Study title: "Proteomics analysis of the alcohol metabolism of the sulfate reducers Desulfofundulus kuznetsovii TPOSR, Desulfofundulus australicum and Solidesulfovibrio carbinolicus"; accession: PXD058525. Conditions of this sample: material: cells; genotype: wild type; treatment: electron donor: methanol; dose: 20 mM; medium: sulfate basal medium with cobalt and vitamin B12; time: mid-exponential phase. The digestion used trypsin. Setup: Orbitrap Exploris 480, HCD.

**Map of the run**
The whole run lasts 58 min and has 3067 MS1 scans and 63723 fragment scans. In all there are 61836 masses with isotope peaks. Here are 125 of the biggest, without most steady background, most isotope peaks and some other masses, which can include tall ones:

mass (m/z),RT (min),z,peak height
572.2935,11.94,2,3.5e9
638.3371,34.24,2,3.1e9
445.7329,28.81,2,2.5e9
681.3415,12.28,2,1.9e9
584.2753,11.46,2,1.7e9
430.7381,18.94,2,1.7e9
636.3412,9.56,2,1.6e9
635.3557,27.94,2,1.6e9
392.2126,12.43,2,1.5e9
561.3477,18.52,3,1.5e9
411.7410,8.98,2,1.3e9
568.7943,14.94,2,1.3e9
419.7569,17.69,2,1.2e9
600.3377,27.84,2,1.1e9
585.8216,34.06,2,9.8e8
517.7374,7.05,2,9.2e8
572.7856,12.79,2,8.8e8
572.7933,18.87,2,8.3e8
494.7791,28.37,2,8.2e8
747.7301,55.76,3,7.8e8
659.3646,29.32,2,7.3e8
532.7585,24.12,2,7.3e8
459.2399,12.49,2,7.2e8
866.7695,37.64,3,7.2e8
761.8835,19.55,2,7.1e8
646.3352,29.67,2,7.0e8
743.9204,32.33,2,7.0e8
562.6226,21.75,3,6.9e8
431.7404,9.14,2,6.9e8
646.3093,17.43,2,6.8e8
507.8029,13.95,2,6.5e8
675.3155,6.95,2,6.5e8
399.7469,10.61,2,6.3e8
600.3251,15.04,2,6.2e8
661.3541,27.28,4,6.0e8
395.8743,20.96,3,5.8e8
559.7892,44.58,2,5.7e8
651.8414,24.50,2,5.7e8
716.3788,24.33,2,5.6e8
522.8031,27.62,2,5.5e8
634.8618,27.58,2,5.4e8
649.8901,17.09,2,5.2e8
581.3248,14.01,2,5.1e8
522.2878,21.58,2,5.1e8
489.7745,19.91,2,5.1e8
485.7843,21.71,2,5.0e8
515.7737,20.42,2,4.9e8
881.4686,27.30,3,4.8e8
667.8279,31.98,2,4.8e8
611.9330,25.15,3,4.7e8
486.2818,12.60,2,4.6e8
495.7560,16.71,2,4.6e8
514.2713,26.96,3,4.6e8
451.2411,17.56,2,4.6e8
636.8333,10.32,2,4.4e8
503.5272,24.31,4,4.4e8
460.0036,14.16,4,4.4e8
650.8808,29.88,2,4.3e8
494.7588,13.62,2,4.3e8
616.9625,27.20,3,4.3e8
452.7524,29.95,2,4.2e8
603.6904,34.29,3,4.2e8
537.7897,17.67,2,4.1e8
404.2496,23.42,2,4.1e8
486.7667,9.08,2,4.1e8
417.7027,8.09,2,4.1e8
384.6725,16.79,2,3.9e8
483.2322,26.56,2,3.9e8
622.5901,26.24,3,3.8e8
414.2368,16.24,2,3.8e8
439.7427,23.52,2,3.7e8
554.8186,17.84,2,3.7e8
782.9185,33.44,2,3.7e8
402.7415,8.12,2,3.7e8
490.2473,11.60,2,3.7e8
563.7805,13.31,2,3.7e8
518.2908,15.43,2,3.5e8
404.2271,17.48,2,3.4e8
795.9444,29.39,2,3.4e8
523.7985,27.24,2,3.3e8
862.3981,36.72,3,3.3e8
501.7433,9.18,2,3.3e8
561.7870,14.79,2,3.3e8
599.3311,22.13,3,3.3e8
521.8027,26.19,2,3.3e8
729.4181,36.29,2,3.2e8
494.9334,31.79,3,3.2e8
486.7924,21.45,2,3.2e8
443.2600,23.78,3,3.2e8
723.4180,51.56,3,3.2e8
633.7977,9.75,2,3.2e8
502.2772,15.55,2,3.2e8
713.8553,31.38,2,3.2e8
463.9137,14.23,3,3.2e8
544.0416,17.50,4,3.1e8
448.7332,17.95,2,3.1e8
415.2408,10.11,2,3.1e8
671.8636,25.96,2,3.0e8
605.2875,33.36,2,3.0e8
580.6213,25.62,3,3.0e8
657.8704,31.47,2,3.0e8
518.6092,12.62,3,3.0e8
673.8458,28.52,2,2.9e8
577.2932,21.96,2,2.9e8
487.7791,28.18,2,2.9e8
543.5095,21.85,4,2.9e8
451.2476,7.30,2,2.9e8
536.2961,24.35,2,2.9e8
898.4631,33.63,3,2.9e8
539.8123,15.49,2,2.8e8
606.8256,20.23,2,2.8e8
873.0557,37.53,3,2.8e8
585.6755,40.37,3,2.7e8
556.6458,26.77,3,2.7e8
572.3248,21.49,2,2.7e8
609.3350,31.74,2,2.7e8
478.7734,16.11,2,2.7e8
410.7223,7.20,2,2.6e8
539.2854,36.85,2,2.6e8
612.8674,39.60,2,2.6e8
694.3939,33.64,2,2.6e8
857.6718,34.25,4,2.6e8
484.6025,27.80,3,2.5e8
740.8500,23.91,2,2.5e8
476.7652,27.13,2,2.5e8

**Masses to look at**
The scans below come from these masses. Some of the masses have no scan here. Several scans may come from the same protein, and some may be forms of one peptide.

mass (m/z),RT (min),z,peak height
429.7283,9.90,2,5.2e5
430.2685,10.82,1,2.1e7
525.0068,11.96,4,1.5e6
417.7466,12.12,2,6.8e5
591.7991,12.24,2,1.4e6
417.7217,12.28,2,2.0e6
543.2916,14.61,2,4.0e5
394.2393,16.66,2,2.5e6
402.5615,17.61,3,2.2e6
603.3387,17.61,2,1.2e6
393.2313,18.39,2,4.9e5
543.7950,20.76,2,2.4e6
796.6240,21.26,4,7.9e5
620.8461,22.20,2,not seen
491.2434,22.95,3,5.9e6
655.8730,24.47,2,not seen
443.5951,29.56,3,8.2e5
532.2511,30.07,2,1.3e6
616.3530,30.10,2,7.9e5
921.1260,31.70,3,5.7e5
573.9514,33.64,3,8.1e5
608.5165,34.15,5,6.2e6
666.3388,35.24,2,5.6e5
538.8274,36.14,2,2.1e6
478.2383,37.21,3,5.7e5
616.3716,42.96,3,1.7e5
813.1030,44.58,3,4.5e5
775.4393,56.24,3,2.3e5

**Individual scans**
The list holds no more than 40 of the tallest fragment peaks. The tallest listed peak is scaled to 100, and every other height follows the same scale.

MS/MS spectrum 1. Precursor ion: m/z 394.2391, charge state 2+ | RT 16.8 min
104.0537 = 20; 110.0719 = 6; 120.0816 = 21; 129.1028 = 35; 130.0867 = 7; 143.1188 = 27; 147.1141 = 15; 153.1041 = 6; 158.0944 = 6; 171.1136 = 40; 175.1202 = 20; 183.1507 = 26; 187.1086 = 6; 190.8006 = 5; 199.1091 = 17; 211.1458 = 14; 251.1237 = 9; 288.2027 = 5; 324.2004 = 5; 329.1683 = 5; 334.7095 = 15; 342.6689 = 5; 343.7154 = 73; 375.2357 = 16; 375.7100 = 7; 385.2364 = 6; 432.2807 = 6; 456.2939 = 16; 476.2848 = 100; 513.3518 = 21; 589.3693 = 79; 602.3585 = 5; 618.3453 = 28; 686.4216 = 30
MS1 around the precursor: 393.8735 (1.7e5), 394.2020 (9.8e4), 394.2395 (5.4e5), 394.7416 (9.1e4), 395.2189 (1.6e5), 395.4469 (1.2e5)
Interpretation: TPLTSIR
Est. probability: 0.99
Close rivals: n/a
Annotation: 476.2848 is y4, 589.3693 is y5, 343.7154 is y6++, 171.1136 is a2, 686.4216 is y6, 183.1507 is internal PL-CO, 175.1202 is y1, 199.1091 is b2, 375.2357 is y3, 334.7095 is y6-H2O++, 211.1458 is internal PL, 158.0944 is y1-NH3, 385.2364 is parent-H2O++, 288.2027 is y2

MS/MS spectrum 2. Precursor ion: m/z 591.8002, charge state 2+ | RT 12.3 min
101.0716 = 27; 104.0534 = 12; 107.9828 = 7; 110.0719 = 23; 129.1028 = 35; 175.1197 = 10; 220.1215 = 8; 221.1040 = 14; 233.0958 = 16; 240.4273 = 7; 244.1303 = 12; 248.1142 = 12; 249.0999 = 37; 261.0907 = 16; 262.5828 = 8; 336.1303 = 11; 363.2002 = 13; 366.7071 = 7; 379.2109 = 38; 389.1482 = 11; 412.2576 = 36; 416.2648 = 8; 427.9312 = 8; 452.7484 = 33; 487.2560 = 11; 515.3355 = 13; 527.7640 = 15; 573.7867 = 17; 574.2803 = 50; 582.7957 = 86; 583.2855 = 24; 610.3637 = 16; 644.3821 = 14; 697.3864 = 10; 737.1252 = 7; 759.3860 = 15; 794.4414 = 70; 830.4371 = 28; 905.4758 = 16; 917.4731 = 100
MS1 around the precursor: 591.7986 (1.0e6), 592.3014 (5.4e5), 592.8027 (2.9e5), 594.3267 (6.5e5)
Interpretation: QHSADEVLQR
Est. probability: 0.99
Close rivals: n/a
Annotation: 917.4731 is y8, 582.7957 is parent-H2O++, 249.0999 is b2-NH3, 830.4371 is y7, 101.0716 is a1, 583.2855 is parent-NH3++, 110.0719 is H immonium, 759.3860 is y6, 527.7640 is y9++, 644.3821 is y5, 515.3355 is y4, 248.1142 is b2-H2O, 336.1303 is b3-NH3, 175.1197 is y1, 416.2648 is y3

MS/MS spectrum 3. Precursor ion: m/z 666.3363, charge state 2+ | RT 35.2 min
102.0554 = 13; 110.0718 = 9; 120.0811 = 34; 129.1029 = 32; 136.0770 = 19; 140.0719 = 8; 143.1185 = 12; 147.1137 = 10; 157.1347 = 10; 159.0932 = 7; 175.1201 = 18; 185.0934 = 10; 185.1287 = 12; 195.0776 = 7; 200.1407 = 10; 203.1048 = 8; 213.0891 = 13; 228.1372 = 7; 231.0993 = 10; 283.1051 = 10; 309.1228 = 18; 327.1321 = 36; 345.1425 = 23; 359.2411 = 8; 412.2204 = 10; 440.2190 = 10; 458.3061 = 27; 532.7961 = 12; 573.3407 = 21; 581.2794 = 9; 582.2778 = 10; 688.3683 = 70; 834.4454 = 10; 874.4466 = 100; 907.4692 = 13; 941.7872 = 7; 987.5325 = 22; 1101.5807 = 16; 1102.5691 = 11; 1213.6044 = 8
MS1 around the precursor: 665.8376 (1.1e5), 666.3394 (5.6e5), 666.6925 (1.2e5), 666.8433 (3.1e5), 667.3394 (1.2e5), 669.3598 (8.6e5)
Interpretation: ETNLWDDVALR
Est. probability: 0.99
Close rivals: n/a
Annotation: 874.4466 is y7, 688.3683 is y6, 327.1321 is b3-H2O, 458.3061 is y4, 345.1425 is b3, 987.5325 is y8, 573.3407 is y5, 175.1201 is y1, 1101.5807 is y9, 102.0554 is a1, 213.0891 is b2-H2O, 185.1287 is internal AL, 200.1407 is internal NL-CO, 157.1347 is internal AL-CO, 440.2190 is b4-H2O, 231.0993 is b2, 359.2411 is y3, 203.1048 is a2, 228.1372 is internal NL, 159.0932 is W immonium

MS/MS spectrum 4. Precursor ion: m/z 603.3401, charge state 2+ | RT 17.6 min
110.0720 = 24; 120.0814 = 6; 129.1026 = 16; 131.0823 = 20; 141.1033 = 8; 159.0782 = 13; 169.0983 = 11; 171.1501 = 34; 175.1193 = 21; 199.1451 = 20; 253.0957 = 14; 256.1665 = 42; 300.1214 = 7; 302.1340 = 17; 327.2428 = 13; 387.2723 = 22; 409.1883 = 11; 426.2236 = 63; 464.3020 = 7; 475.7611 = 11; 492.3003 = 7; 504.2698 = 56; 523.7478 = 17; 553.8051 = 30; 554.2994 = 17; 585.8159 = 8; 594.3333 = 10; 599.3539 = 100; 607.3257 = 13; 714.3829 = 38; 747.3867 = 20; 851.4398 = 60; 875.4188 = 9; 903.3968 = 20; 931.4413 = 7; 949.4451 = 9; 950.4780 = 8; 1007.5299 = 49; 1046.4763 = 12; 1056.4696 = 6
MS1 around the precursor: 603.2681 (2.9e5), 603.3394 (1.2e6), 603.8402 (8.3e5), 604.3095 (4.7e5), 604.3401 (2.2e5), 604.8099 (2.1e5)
Interpretation: VVGVHDPDLVR
Est. probability: 0.99
Close rivals: n/a
Annotation: 599.3539 is y5, 426.2236 is y7++, 851.4398 is y7, 504.2698 is y9++, 1007.5299 is y9, 256.1665 is b3, 714.3829 is y6, 171.1501 is a2, 553.8051 is y10++, 110.0720 is H immonium, 387.2723 is y3, 175.1193 is y1, 199.1451 is b2, 253.0957 is internal HD, 607.3257 is b6, 475.7611 is y8++, 409.1883 is internal GVHD, 594.3333 is parent-H2O++, 492.3003 is b5, 464.3020 is a5

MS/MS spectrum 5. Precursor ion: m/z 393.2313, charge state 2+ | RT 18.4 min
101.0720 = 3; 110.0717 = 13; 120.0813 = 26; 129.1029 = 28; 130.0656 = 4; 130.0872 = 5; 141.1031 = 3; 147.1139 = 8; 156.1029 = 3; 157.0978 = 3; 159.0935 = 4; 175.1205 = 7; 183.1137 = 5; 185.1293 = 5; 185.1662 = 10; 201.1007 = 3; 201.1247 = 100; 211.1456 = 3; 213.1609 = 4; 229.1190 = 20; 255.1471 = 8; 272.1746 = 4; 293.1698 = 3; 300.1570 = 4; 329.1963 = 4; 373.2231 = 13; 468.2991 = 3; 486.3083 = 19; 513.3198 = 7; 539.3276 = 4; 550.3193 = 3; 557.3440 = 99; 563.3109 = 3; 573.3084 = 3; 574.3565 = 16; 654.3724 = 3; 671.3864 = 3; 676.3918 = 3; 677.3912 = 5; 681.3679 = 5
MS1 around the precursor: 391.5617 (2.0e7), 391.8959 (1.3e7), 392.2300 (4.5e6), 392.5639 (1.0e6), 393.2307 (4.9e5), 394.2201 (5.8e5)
Interpretation: DIALTPR
Est. probability: 0.99
Close rivals: n/a
Annotation: 201.1247 is a2, 557.3440 is y5, 229.1190 is b2, 486.3083 is y4, 373.2231 is y3, 255.1471 is y2-NH3, 175.1205 is y1, 185.1293 is internal IA, 272.1746 is y2, 539.3276 is y5-H2O, 300.1570 is b3, 468.2991 is y4-H2O

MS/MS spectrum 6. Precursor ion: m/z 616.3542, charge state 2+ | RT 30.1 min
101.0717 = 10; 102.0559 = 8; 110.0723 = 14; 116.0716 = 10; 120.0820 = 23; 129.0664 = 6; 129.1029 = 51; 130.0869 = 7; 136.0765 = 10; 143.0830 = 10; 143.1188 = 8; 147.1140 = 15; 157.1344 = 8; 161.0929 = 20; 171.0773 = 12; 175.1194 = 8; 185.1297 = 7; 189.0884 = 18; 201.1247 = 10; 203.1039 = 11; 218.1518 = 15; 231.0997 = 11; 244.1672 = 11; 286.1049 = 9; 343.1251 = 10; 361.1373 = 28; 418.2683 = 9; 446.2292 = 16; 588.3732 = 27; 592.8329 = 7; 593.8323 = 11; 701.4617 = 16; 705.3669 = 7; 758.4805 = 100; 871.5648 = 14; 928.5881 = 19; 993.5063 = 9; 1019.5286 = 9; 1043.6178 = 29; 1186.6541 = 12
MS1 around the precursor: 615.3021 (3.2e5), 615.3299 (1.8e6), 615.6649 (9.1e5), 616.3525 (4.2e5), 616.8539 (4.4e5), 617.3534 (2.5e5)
Interpretation: STDGIGLGLSIAK
Est. probability: 0.99
Close rivals: n/a
Annotation: 758.4805 is y8, 129.1029 is y1-H2O, 1043.6178 is y11, 361.1373 is b4, 588.3732 is y6, 161.0929 is a2, 928.5881 is y10, 189.0884 is b2, 701.4617 is y7, 147.1140 is y1, 218.1518 is y2, 871.5648 is y9, 171.0773 is b2-H2O, 343.1251 is b4-H2O, 201.1247 is y2-NH3, 418.2683 is y4, 286.1049 is b3-H2O, 157.1344 is internal IA-CO, 130.0869 is y1-NH3, 185.1297 is internal IA

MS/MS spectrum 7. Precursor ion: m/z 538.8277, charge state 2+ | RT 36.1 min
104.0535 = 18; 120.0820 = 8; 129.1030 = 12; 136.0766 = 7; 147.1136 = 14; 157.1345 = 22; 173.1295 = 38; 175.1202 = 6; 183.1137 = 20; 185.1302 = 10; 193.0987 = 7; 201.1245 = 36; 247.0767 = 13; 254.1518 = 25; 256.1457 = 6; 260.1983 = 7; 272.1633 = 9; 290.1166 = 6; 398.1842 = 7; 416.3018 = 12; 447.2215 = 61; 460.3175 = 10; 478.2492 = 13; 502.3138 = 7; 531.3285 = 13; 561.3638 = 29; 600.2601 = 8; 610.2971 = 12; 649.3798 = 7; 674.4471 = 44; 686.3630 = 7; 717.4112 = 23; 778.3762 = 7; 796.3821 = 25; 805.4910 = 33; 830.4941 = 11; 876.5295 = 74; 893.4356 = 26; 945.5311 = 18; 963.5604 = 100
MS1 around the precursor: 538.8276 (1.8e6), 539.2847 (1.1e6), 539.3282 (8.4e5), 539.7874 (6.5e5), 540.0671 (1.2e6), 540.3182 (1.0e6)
Interpretation: ISAMLTSLLK
Est. probability: 0.99
Close rivals: n/a
Annotation: 963.5604 is y9, 876.5295 is y8, 674.4471 is y6, 173.1295 is a2, 201.1245 is b2, 805.4910 is y7, 561.3638 is y5, 254.1518 is b3-H2O, 183.1137 is b2-H2O, 104.0535 is M immonium, 147.1136 is y1, 129.1030 is y1-H2O, 460.3175 is y4, 272.1633 is b3, 686.3630 is b7-H2O, 260.1983 is y2, 290.1166 is internal SAM

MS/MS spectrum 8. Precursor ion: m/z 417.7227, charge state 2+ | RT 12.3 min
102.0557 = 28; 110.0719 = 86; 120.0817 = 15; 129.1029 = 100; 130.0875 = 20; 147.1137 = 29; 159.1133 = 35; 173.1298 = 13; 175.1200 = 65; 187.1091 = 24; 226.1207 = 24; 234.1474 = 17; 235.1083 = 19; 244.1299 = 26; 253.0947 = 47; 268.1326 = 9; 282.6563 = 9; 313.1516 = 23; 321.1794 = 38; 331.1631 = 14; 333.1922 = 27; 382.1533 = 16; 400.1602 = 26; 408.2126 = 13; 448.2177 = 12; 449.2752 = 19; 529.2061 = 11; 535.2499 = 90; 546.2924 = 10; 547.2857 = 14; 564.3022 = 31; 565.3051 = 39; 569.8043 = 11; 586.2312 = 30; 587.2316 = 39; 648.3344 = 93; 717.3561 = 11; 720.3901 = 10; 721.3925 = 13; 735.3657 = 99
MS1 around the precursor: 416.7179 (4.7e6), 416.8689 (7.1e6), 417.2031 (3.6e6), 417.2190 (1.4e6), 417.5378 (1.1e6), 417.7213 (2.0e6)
Interpretation: VSLSDSAR
Est. probability: 0.98
Close rivals: n/a
Annotation: 735.3657 is y7, 648.3344 is y6, 535.2499 is y5, 175.1200 is y1, 159.1133 is a2, 333.1922 is y3, 187.1091 is b2, 448.2177 is y4, 717.3561 is y7-H2O

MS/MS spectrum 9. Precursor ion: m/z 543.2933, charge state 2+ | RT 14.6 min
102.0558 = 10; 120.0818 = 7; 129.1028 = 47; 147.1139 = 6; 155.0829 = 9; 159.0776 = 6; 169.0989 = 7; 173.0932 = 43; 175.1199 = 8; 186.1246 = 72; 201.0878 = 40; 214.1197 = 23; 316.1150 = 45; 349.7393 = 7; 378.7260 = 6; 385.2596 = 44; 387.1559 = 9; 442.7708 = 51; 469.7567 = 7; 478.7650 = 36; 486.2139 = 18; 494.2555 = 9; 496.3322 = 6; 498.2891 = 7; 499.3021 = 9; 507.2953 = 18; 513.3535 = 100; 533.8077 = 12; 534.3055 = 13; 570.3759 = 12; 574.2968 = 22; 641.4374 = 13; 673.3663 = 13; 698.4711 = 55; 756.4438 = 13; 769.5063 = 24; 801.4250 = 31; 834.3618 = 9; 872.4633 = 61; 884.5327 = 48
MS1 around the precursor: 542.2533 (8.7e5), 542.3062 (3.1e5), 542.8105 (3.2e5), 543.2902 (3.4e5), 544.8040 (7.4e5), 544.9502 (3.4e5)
Interpretation: NVAGAVGAEAAR
Est. probability: 0.85
Close rivals: something unlisted - 0.15
Annotation: 186.1246 is a2, 872.4633 is y10, 801.4250 is y9, 214.1197 is b2, 574.2968 is y6, 673.3663 is y7, 102.0558 is E immonium, 175.1199 is y1

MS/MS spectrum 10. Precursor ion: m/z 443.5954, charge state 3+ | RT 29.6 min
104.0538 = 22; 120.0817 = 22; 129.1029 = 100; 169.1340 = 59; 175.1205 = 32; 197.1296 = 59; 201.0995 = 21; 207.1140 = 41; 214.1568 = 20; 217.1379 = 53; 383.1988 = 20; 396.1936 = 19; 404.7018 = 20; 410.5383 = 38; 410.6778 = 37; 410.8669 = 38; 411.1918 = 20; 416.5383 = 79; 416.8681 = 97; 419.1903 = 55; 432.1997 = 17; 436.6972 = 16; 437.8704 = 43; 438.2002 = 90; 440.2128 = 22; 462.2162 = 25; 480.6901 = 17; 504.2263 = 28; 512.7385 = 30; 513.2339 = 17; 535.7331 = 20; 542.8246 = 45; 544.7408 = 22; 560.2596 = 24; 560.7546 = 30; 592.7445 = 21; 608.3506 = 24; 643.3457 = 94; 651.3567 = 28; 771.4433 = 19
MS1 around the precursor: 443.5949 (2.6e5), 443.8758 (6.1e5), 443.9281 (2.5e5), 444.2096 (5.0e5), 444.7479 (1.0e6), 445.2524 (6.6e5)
Interpretation: LMLSLKPLEER
Est. probability: 0.99
Close rivals: n/a
Annotation: 643.3457 is y5, 217.1379 is a2, 542.8246 is y9++, 175.1205 is y1, 608.3506 is y10++, 104.0538 is M immonium, 771.4433 is y6

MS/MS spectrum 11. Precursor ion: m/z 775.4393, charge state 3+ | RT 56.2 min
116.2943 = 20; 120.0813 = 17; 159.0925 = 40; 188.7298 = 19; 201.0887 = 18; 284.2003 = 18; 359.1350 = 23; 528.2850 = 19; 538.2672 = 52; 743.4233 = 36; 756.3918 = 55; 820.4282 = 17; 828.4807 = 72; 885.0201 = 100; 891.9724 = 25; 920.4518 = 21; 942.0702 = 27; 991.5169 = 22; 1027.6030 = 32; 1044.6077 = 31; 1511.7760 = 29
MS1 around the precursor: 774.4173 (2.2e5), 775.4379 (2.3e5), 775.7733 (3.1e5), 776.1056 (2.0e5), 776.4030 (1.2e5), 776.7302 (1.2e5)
Interpretation: EAAGNLLGIINDVLDLSRIEAK
Est. probability: 0.60
Close rivals: something unlisted - 0.40
Annotation: 885.0201 is y16++, 828.4807 is y15++, 538.2672 is b6-H2O, 743.4233 is y13++, 1044.6077 is y9, 284.2003 is internal LLG, 201.0887 is b2

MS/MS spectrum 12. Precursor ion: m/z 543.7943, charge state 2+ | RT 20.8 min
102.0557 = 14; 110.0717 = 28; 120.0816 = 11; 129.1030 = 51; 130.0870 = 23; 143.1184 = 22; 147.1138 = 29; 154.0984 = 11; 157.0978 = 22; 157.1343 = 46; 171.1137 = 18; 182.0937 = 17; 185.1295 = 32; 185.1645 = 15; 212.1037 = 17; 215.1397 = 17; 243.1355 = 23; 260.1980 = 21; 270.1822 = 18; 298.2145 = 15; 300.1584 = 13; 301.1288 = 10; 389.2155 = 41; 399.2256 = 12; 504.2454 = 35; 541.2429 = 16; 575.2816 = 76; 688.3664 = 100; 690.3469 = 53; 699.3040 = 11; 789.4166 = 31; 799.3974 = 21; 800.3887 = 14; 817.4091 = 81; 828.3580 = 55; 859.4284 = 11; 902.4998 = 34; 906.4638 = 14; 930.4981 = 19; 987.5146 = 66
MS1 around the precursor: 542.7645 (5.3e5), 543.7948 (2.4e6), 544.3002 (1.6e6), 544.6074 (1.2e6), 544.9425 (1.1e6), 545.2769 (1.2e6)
Interpretation: VGLELADGGQK
Est. probability: 0.99
Close rivals: n/a
Annotation: 688.3664 is y7, 817.4091 is y8, 575.2816 is y6, 987.5146 is y10, 129.1030 is a2, 157.1343 is internal LA-CO, 389.2155 is y4, 504.2454 is y5, 185.1295 is internal LA, 147.1138 is y1, 243.1355 is internal LE, 130.0870 is y1-NH3, 157.0978 is b2, 143.1184 is internal GL-CO, 799.3974 is y8-H2O, 930.4981 is y9, 171.1137 is internal GL, 270.1822 is b3, 215.1397 is internal LE-CO, 800.3887 is y8-NH3, 102.0557 is E immonium, 300.1584 is internal GLE, 399.2256 is b4

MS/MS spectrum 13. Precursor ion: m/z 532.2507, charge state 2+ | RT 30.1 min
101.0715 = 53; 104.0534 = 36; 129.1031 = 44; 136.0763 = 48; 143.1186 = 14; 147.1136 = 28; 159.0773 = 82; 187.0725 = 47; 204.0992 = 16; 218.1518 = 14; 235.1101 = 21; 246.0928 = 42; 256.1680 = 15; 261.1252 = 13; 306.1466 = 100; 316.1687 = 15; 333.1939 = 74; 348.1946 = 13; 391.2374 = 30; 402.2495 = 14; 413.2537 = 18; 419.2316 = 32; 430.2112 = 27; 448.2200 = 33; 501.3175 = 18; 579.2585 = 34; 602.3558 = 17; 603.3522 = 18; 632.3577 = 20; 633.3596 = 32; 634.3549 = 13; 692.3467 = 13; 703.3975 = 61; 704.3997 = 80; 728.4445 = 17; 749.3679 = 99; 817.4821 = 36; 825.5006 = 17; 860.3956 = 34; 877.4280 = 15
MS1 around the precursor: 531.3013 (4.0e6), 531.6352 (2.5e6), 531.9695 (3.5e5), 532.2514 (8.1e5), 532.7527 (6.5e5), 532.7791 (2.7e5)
Interpretation: DAQGLMDWK
Est. probability: 0.99
Close rivals: n/a
Annotation: 749.3679 is y6, 159.0773 is a2, 333.1939 is y2, 101.0715 is Q immonium, 187.0725 is b2, 129.1031 is y1-H2O, 104.0534 is M immonium, 860.3956 is y7-NH3, 579.2585 is y4, 448.2200 is y3, 147.1136 is y1, 430.2112 is y3-H2O, 877.4280 is y7, 316.1687 is y2-NH3, 692.3467 is y5
Probably mixed in: MNIAMVGLGR (2+, m/z 531.28): 246.0928 is b2, 402.2495 is y4, 501.3175 is y5, 632.3577 is y6, 703.3975 is y7

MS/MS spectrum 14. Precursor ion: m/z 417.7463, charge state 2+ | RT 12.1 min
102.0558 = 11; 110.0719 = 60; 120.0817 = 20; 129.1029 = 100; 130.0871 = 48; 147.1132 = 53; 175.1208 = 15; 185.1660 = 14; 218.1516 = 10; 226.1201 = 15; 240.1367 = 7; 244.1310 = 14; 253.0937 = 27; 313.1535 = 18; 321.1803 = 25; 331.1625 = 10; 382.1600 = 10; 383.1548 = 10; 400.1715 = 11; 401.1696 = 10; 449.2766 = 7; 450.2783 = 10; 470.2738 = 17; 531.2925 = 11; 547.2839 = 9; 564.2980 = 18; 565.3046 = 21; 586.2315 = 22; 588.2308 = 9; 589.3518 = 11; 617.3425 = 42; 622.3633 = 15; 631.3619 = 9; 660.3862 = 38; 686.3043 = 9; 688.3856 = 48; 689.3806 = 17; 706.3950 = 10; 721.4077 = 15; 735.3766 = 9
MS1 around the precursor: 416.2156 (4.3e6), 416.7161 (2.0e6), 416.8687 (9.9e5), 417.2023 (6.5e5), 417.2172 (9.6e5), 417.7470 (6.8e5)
Interpretation: LRAEFAK
Est. probability: 0.98
Close rivals: n/a
Annotation: 129.1029 is y1-H2O, 147.1132 is y1, 130.0871 is y1-NH3, 688.3856 is b6, 617.3425 is b5, 660.3862 is a6, 565.3046 is y5, 120.0817 is F immonium, 470.2738 is b4, 721.4077 is y6, 589.3518 is a5, 102.0558 is E immonium, 218.1516 is y2, 547.2839 is y5-H2O

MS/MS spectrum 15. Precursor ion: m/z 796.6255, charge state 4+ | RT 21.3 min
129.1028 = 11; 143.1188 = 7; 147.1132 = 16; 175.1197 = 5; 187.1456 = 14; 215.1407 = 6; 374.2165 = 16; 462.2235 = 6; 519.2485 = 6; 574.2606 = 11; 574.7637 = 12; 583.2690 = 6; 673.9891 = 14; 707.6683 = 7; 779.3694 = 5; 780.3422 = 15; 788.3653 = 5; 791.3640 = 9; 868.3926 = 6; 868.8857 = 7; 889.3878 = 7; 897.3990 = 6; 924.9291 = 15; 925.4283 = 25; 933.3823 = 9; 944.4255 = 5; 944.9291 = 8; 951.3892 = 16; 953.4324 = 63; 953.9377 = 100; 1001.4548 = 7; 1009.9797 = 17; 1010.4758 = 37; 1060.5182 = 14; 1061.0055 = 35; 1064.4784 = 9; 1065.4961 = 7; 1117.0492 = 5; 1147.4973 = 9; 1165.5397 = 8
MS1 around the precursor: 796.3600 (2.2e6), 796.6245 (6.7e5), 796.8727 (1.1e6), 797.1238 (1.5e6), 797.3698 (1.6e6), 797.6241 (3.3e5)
Interpretation: unknown

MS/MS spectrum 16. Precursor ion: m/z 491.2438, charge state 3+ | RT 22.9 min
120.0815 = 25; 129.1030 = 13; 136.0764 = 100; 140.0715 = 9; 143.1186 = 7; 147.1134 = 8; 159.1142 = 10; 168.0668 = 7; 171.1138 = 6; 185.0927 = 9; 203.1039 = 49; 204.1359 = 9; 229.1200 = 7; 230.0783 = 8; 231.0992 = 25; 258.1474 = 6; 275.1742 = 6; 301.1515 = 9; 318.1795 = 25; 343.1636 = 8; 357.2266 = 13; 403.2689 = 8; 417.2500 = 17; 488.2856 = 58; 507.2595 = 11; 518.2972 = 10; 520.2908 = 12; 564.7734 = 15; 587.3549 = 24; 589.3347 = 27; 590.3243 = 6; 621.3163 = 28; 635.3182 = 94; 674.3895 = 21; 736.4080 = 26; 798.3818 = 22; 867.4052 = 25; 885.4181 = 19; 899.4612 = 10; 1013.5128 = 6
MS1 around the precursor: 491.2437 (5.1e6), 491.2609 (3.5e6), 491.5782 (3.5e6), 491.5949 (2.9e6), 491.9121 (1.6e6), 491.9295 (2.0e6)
Interpretation: TELDNYFADKQK
Est. probability: 0.99
Close rivals: n/a
Annotation: 136.0764 is Y immonium, 203.1039 is a2, 621.3163 is y10++, 589.3347 is y5, 736.4080 is y6, 120.0815 is F immonium, 231.0992 is b2, 564.7734 is y9++, 129.1030 is y1-H2O, 507.2595 is y8++, 899.4612 is y7, 518.2972 is y4, 343.1636 is internal LDN, 147.1134 is y1, 230.0783 is internal DN, 403.2689 is y3, 229.1200 is internal LD, 1013.5128 is y8, 258.1474 is y2-NH3, 275.1742 is y2
Probably mixed in: RSLYDYSVAVNGK (3+, m/z 491.26): 204.1359 is y2, 318.1795 is y3, 357.2266 is b3, 417.2500 is y4, 488.2856 is y5, 520.2908 is b4, 587.3549 is y6, 635.3182 is b5, 674.3895 is y7, 798.3818 is b6, 885.4181 is b7

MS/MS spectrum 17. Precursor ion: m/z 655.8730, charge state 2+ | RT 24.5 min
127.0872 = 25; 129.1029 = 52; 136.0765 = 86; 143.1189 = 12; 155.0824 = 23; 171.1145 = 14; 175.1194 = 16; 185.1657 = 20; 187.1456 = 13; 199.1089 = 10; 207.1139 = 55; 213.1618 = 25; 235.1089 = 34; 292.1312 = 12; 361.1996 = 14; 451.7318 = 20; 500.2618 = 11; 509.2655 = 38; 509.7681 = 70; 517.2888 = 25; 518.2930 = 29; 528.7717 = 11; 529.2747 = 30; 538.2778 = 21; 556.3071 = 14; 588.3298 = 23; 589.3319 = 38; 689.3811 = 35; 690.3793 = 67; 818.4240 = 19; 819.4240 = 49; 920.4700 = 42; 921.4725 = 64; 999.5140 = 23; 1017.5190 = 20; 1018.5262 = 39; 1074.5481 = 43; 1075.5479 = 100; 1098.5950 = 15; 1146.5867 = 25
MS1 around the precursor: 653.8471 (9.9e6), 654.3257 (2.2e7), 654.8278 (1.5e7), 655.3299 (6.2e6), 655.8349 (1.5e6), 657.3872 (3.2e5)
Interpretation: VLVAEDNPVNIK
Est. probability: 0.20
Close rivals: VLVAEDNPINVK - 0.10; something unlisted - 0.70
Annotation, taking the likeliest candidate: 129.1029 is y1-H2O, 920.4700 is b9-NH3, 213.1618 is b2, 999.5140 is y9, 185.1657 is a2, 1098.5950 is y10, 500.2618 is y9++

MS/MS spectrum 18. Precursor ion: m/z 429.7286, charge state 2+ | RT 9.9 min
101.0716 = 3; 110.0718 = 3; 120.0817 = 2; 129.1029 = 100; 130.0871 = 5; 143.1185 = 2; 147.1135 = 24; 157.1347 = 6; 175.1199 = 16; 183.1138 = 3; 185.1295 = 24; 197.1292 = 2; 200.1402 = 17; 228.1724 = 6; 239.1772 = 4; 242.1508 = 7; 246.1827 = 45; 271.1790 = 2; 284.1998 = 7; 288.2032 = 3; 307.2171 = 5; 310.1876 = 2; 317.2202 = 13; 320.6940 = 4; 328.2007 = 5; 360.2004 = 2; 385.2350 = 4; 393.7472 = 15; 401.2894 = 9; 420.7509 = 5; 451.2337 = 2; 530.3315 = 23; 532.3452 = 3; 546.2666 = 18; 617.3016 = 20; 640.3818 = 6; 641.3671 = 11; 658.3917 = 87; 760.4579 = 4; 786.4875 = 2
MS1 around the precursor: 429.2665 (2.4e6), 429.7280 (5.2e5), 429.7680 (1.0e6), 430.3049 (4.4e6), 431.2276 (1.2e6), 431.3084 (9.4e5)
Interpretation: AGLAGEANR
Est. probability: 0.75
Close rivals: something unlisted - 0.25
Annotation: 617.3016 is y6, 546.2666 is y5, 175.1199 is y1, 242.1508 is b3, 101.0716 is a2, 360.2004 is y3

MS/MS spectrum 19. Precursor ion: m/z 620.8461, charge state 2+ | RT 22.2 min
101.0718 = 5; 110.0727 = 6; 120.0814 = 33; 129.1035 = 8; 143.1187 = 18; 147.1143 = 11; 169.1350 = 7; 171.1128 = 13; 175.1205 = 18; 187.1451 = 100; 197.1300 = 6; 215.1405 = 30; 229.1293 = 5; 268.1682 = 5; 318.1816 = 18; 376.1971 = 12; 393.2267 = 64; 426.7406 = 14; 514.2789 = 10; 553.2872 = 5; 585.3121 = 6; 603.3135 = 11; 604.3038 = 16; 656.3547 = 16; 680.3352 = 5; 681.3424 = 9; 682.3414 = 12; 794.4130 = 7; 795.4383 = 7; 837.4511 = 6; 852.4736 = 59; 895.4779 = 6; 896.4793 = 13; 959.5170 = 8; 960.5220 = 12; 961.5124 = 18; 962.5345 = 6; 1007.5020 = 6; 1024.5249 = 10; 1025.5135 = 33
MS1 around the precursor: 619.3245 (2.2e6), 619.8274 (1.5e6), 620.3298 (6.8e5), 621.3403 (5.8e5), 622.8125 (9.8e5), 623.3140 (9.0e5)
Interpretation: AVFAPVAAPGGQR
Est. probability: 0.99
Close rivals: n/a
Annotation: 852.4736 is y9, 120.0814 is F immonium, 175.1205 is y1, 318.1816 is b3, 143.1187 is a2, 656.3547 is y7, 426.7406 is y9++, 171.1128 is b2, 514.2789 is y5, 585.3121 is y6, 268.1682 is internal APV, 101.0718 is Q immonium

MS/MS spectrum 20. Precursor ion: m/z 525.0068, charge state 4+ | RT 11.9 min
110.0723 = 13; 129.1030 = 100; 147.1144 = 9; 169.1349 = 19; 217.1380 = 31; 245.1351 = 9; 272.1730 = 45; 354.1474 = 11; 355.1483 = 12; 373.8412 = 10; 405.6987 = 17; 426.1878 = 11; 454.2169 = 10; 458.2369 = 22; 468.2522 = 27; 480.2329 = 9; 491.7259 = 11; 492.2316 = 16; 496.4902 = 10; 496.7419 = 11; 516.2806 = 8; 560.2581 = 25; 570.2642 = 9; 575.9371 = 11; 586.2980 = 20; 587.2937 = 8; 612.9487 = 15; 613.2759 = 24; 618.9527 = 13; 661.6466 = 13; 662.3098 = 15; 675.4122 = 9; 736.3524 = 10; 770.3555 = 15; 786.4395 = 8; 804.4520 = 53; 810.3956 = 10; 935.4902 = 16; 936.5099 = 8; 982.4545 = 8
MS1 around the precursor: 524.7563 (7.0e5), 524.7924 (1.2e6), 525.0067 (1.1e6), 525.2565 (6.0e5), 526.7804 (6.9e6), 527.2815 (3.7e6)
Interpretation: not identified

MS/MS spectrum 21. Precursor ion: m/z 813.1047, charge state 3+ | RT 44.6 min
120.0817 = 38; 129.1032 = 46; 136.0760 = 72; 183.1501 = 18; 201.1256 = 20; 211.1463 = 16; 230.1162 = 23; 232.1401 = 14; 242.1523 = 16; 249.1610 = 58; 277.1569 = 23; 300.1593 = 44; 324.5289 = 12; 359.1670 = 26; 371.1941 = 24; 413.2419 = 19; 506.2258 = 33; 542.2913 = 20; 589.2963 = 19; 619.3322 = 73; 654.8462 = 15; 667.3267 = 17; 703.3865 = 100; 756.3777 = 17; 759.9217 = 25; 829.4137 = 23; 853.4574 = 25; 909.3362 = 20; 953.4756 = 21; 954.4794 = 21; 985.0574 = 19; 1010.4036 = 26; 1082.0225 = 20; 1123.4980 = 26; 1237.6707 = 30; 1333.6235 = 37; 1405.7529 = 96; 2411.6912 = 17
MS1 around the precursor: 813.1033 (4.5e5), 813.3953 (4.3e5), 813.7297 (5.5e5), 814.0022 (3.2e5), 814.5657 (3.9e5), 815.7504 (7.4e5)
Interpretation: FTQELIDAIPAPIFYKDLEGR isolated at M+1
Est. probability: 0.90
Close rivals: n/a
Annotation: 703.3865 is y12++, 1405.7529 is y12, 619.3322 is y10++, 136.0760 is Y immonium, 120.0817 is F immonium, 506.2258 is b4, 1237.6707 is y10, 359.1670 is b3-H2O, 759.9217 is y13++, 371.1941 is internal QEL, 230.1162 is internal TQ, 829.4137 is b7-H2O, 589.2963 is y5, 413.2419 is internal LIDA, 183.1501 is internal IP-CO, 211.1463 is internal IP, 654.8462 is y11++, 232.1401 is y2

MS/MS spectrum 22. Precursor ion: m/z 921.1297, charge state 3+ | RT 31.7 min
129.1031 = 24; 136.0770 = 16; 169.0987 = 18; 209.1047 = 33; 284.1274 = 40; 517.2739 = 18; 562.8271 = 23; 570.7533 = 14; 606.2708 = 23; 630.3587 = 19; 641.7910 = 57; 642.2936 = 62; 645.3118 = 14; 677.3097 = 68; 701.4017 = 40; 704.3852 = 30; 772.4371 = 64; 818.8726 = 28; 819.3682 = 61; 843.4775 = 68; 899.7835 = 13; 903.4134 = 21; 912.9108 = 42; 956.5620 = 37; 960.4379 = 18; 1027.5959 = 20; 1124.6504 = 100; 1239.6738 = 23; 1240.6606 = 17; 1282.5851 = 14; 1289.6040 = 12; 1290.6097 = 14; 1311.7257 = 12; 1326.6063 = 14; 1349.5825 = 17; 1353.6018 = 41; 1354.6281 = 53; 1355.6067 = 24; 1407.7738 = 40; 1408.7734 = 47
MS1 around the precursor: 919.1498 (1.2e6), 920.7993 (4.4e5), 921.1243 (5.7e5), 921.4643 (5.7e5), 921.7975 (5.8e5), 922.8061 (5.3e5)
Interpretation: no confident match

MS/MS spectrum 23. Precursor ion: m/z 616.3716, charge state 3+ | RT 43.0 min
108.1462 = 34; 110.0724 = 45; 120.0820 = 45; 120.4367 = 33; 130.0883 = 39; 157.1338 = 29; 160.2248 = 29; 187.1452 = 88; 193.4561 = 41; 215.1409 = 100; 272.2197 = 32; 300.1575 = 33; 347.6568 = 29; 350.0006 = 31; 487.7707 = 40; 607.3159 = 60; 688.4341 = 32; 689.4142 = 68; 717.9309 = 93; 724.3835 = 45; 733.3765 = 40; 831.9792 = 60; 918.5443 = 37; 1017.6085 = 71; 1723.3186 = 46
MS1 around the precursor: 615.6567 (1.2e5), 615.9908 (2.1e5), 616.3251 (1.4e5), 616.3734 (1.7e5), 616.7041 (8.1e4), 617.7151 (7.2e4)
Interpretation: no reliable match

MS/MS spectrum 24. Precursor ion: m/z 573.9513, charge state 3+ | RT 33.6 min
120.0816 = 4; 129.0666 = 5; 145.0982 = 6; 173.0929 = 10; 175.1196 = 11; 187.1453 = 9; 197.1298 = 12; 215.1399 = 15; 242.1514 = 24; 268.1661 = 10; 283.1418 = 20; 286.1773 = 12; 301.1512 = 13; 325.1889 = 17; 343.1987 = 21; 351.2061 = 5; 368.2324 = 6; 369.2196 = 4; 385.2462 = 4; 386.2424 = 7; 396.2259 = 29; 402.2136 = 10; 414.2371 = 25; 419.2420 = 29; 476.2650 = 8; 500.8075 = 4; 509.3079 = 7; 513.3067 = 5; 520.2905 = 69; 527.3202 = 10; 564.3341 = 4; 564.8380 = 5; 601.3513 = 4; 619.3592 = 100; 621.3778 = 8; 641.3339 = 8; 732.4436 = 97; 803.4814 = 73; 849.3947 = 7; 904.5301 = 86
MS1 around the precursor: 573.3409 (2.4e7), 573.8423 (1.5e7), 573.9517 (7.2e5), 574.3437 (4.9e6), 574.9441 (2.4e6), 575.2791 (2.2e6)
Interpretation: MRADFIDMVSHEIR
Est. probability: 0.60
Close rivals: something unlisted - 0.40
Annotation: 175.1196 is y1, 641.3339 is y5, 849.3947 is b7, 120.0816 is F immonium
Probably mixed in: GAITALVTPFR (2+, m/z 573.34): 129.0666 is b2, 242.1514 is b3, 343.1987 is b4, 414.2371 is b5, 419.2420 is y3, 520.2905 is y4, 527.3202 is b6, 619.3592 is y5, 732.4436 is y6, 803.4814 is y7, 904.5301 is y8

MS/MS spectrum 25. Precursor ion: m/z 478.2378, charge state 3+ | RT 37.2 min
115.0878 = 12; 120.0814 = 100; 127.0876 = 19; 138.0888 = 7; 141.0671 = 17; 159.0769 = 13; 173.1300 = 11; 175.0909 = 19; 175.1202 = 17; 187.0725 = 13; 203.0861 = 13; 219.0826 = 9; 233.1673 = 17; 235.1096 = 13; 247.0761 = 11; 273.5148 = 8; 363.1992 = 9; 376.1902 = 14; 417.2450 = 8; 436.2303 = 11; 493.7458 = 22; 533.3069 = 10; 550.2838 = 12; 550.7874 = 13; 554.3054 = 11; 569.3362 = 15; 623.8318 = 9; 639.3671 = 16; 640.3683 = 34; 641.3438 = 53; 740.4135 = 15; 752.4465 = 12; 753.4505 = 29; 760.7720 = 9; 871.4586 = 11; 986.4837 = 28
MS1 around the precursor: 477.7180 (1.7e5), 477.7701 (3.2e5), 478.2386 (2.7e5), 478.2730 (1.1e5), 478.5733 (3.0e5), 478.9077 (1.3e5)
Interpretation: ADFIDMVSHEIR
Est. probability: 0.99
Close rivals: n/a
Annotation: 120.0814 is F immonium, 641.3438 is y5, 986.4837 is y8, 493.7458 is y8++, 175.1202 is y1, 740.4135 is y6, 376.1902 is internal DFI, 159.0769 is a2, 187.0725 is b2, 550.7874 is y9++ isotope, 550.2838 is y9++, 871.4586 is y7, 436.2303 is y7++, 247.0761 is internal DM, 554.3054 is y4, 623.8318 is y10++, 219.0826 is internal DM-CO, 417.2450 is y3

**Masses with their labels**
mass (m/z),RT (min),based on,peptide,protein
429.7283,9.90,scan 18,AGLAGEANR (uncertain),"Sensory/regulatory protein RpfC (A0A4P6HLT1), if the peptide is right"
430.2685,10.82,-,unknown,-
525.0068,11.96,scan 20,unknown,-
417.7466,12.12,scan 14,LRAEFAK,Acriflavine resistance protein B (A0A4P6HJH1)
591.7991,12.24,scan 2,QHSADEVLQR,Acriflavine resistance protein B (A0A4P6HJH1)
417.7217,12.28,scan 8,VSLSDSAR,Heme biosynthesis protein HemY (A0A4P6HH80)
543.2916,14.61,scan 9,NVAGAVGAEAAR,Sensory/regulatory protein RpfC (A0A4P6HLT1)
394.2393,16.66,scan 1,TPLTSIR,histidine kinase (A0A4P6I0Z9)
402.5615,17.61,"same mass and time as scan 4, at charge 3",VVGVHDPDLVR,corA
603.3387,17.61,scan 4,VVGVHDPDLVR,corA
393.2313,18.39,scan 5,DIALTPR,histidine kinase (A0A4P6I0Z9)
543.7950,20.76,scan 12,VGLELADGGQK,histidine kinase (A0A4P6I0Z9)
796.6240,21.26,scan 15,unknown,-
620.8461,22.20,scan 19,AVFAPVAAPGGQR,Sensory/regulatory protein RpfC (A0A4P6HLT1)
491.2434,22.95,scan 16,TELDNYFADKQK,Heme biosynthesis protein HemY (A0A4P6HH80)
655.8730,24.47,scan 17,VLVAEDNPVNIK (only a guess),-
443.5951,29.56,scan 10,LMLSLKPLEER,Acriflavine resistance protein B (A0A4P6HJH1)
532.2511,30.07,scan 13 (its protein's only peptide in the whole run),DAQGLMDWK,Nucleotidyltransferase family protein (A0A4P6HGF6) (rests on one peptide)
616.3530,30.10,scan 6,STDGIGLGLSIAK,histidine kinase (A0A4P6I0Z9)
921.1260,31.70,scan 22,unknown,-
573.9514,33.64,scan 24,MRADFIDMVSHEIR (uncertain),"histidine kinase (A0A4P6I0Z9), if the peptide is right"
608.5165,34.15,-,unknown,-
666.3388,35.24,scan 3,ETNLWDDVALR,corA
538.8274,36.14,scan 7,ISAMLTSLLK,histidine kinase (A0A4P6I0Z9)
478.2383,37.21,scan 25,ADFIDMVSHEIR,histidine kinase (A0A4P6I0Z9)
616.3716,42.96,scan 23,unknown,-
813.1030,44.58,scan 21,FTQELIDAIPAPIFYKDLEGR isolated at M+1,Sensory/regulatory protein RpfC (A0A4P6HLT1)
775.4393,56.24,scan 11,EAAGNLLGIINDVLDLSRIEAK (uncertain),"Sensory/regulatory protein RpfC (A0A4P6HLT1), if the peptide is right"

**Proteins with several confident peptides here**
- Scans 1, 5, 6, 7, 12 and 25: 6 peptides of histidine kinase (C3Y92_09420, A0A4P6I0Z9, Solidesulfovibrio carbinolicus). These scans cover residues 256-274, 306-315, 352-358, 396-406 and 439-451 of its 484 residues. Scan 24 may belong here too.
- Scans 2, 10 and 14: 3 peptides of Acriflavine resistance protein B (C3Y92_04840, A0A4P6HJH1, Solidesulfovibrio carbinolicus). These scans cover residues 614-641 of its 1037 residues.
- Scans 3 and 4: 2 peptides of Magnesium transport protein CorA (corA, A0A4P6HY83, Solidesulfovibrio carbinolicus). These scans cover residues 70-80 and 149-159 of its 366 residues.
- Scans 8 and 16: 2 peptides of Heme biosynthesis protein HemY (C3Y92_03445, A0A4P6HH80, Solidesulfovibrio carbinolicus). These scans cover residues 2-21 of its 112 residues.
- Scans 9, 19 and 21: 3 peptides of Sensory/regulatory protein RpfC (C3Y92_13100, A0A4P6HLT1, Solidesulfovibrio carbinolicus). These scans cover residues 252-264, 362-382 and 1068-1079 of its 1129 residues. Scans 11 and 18 may belong here too.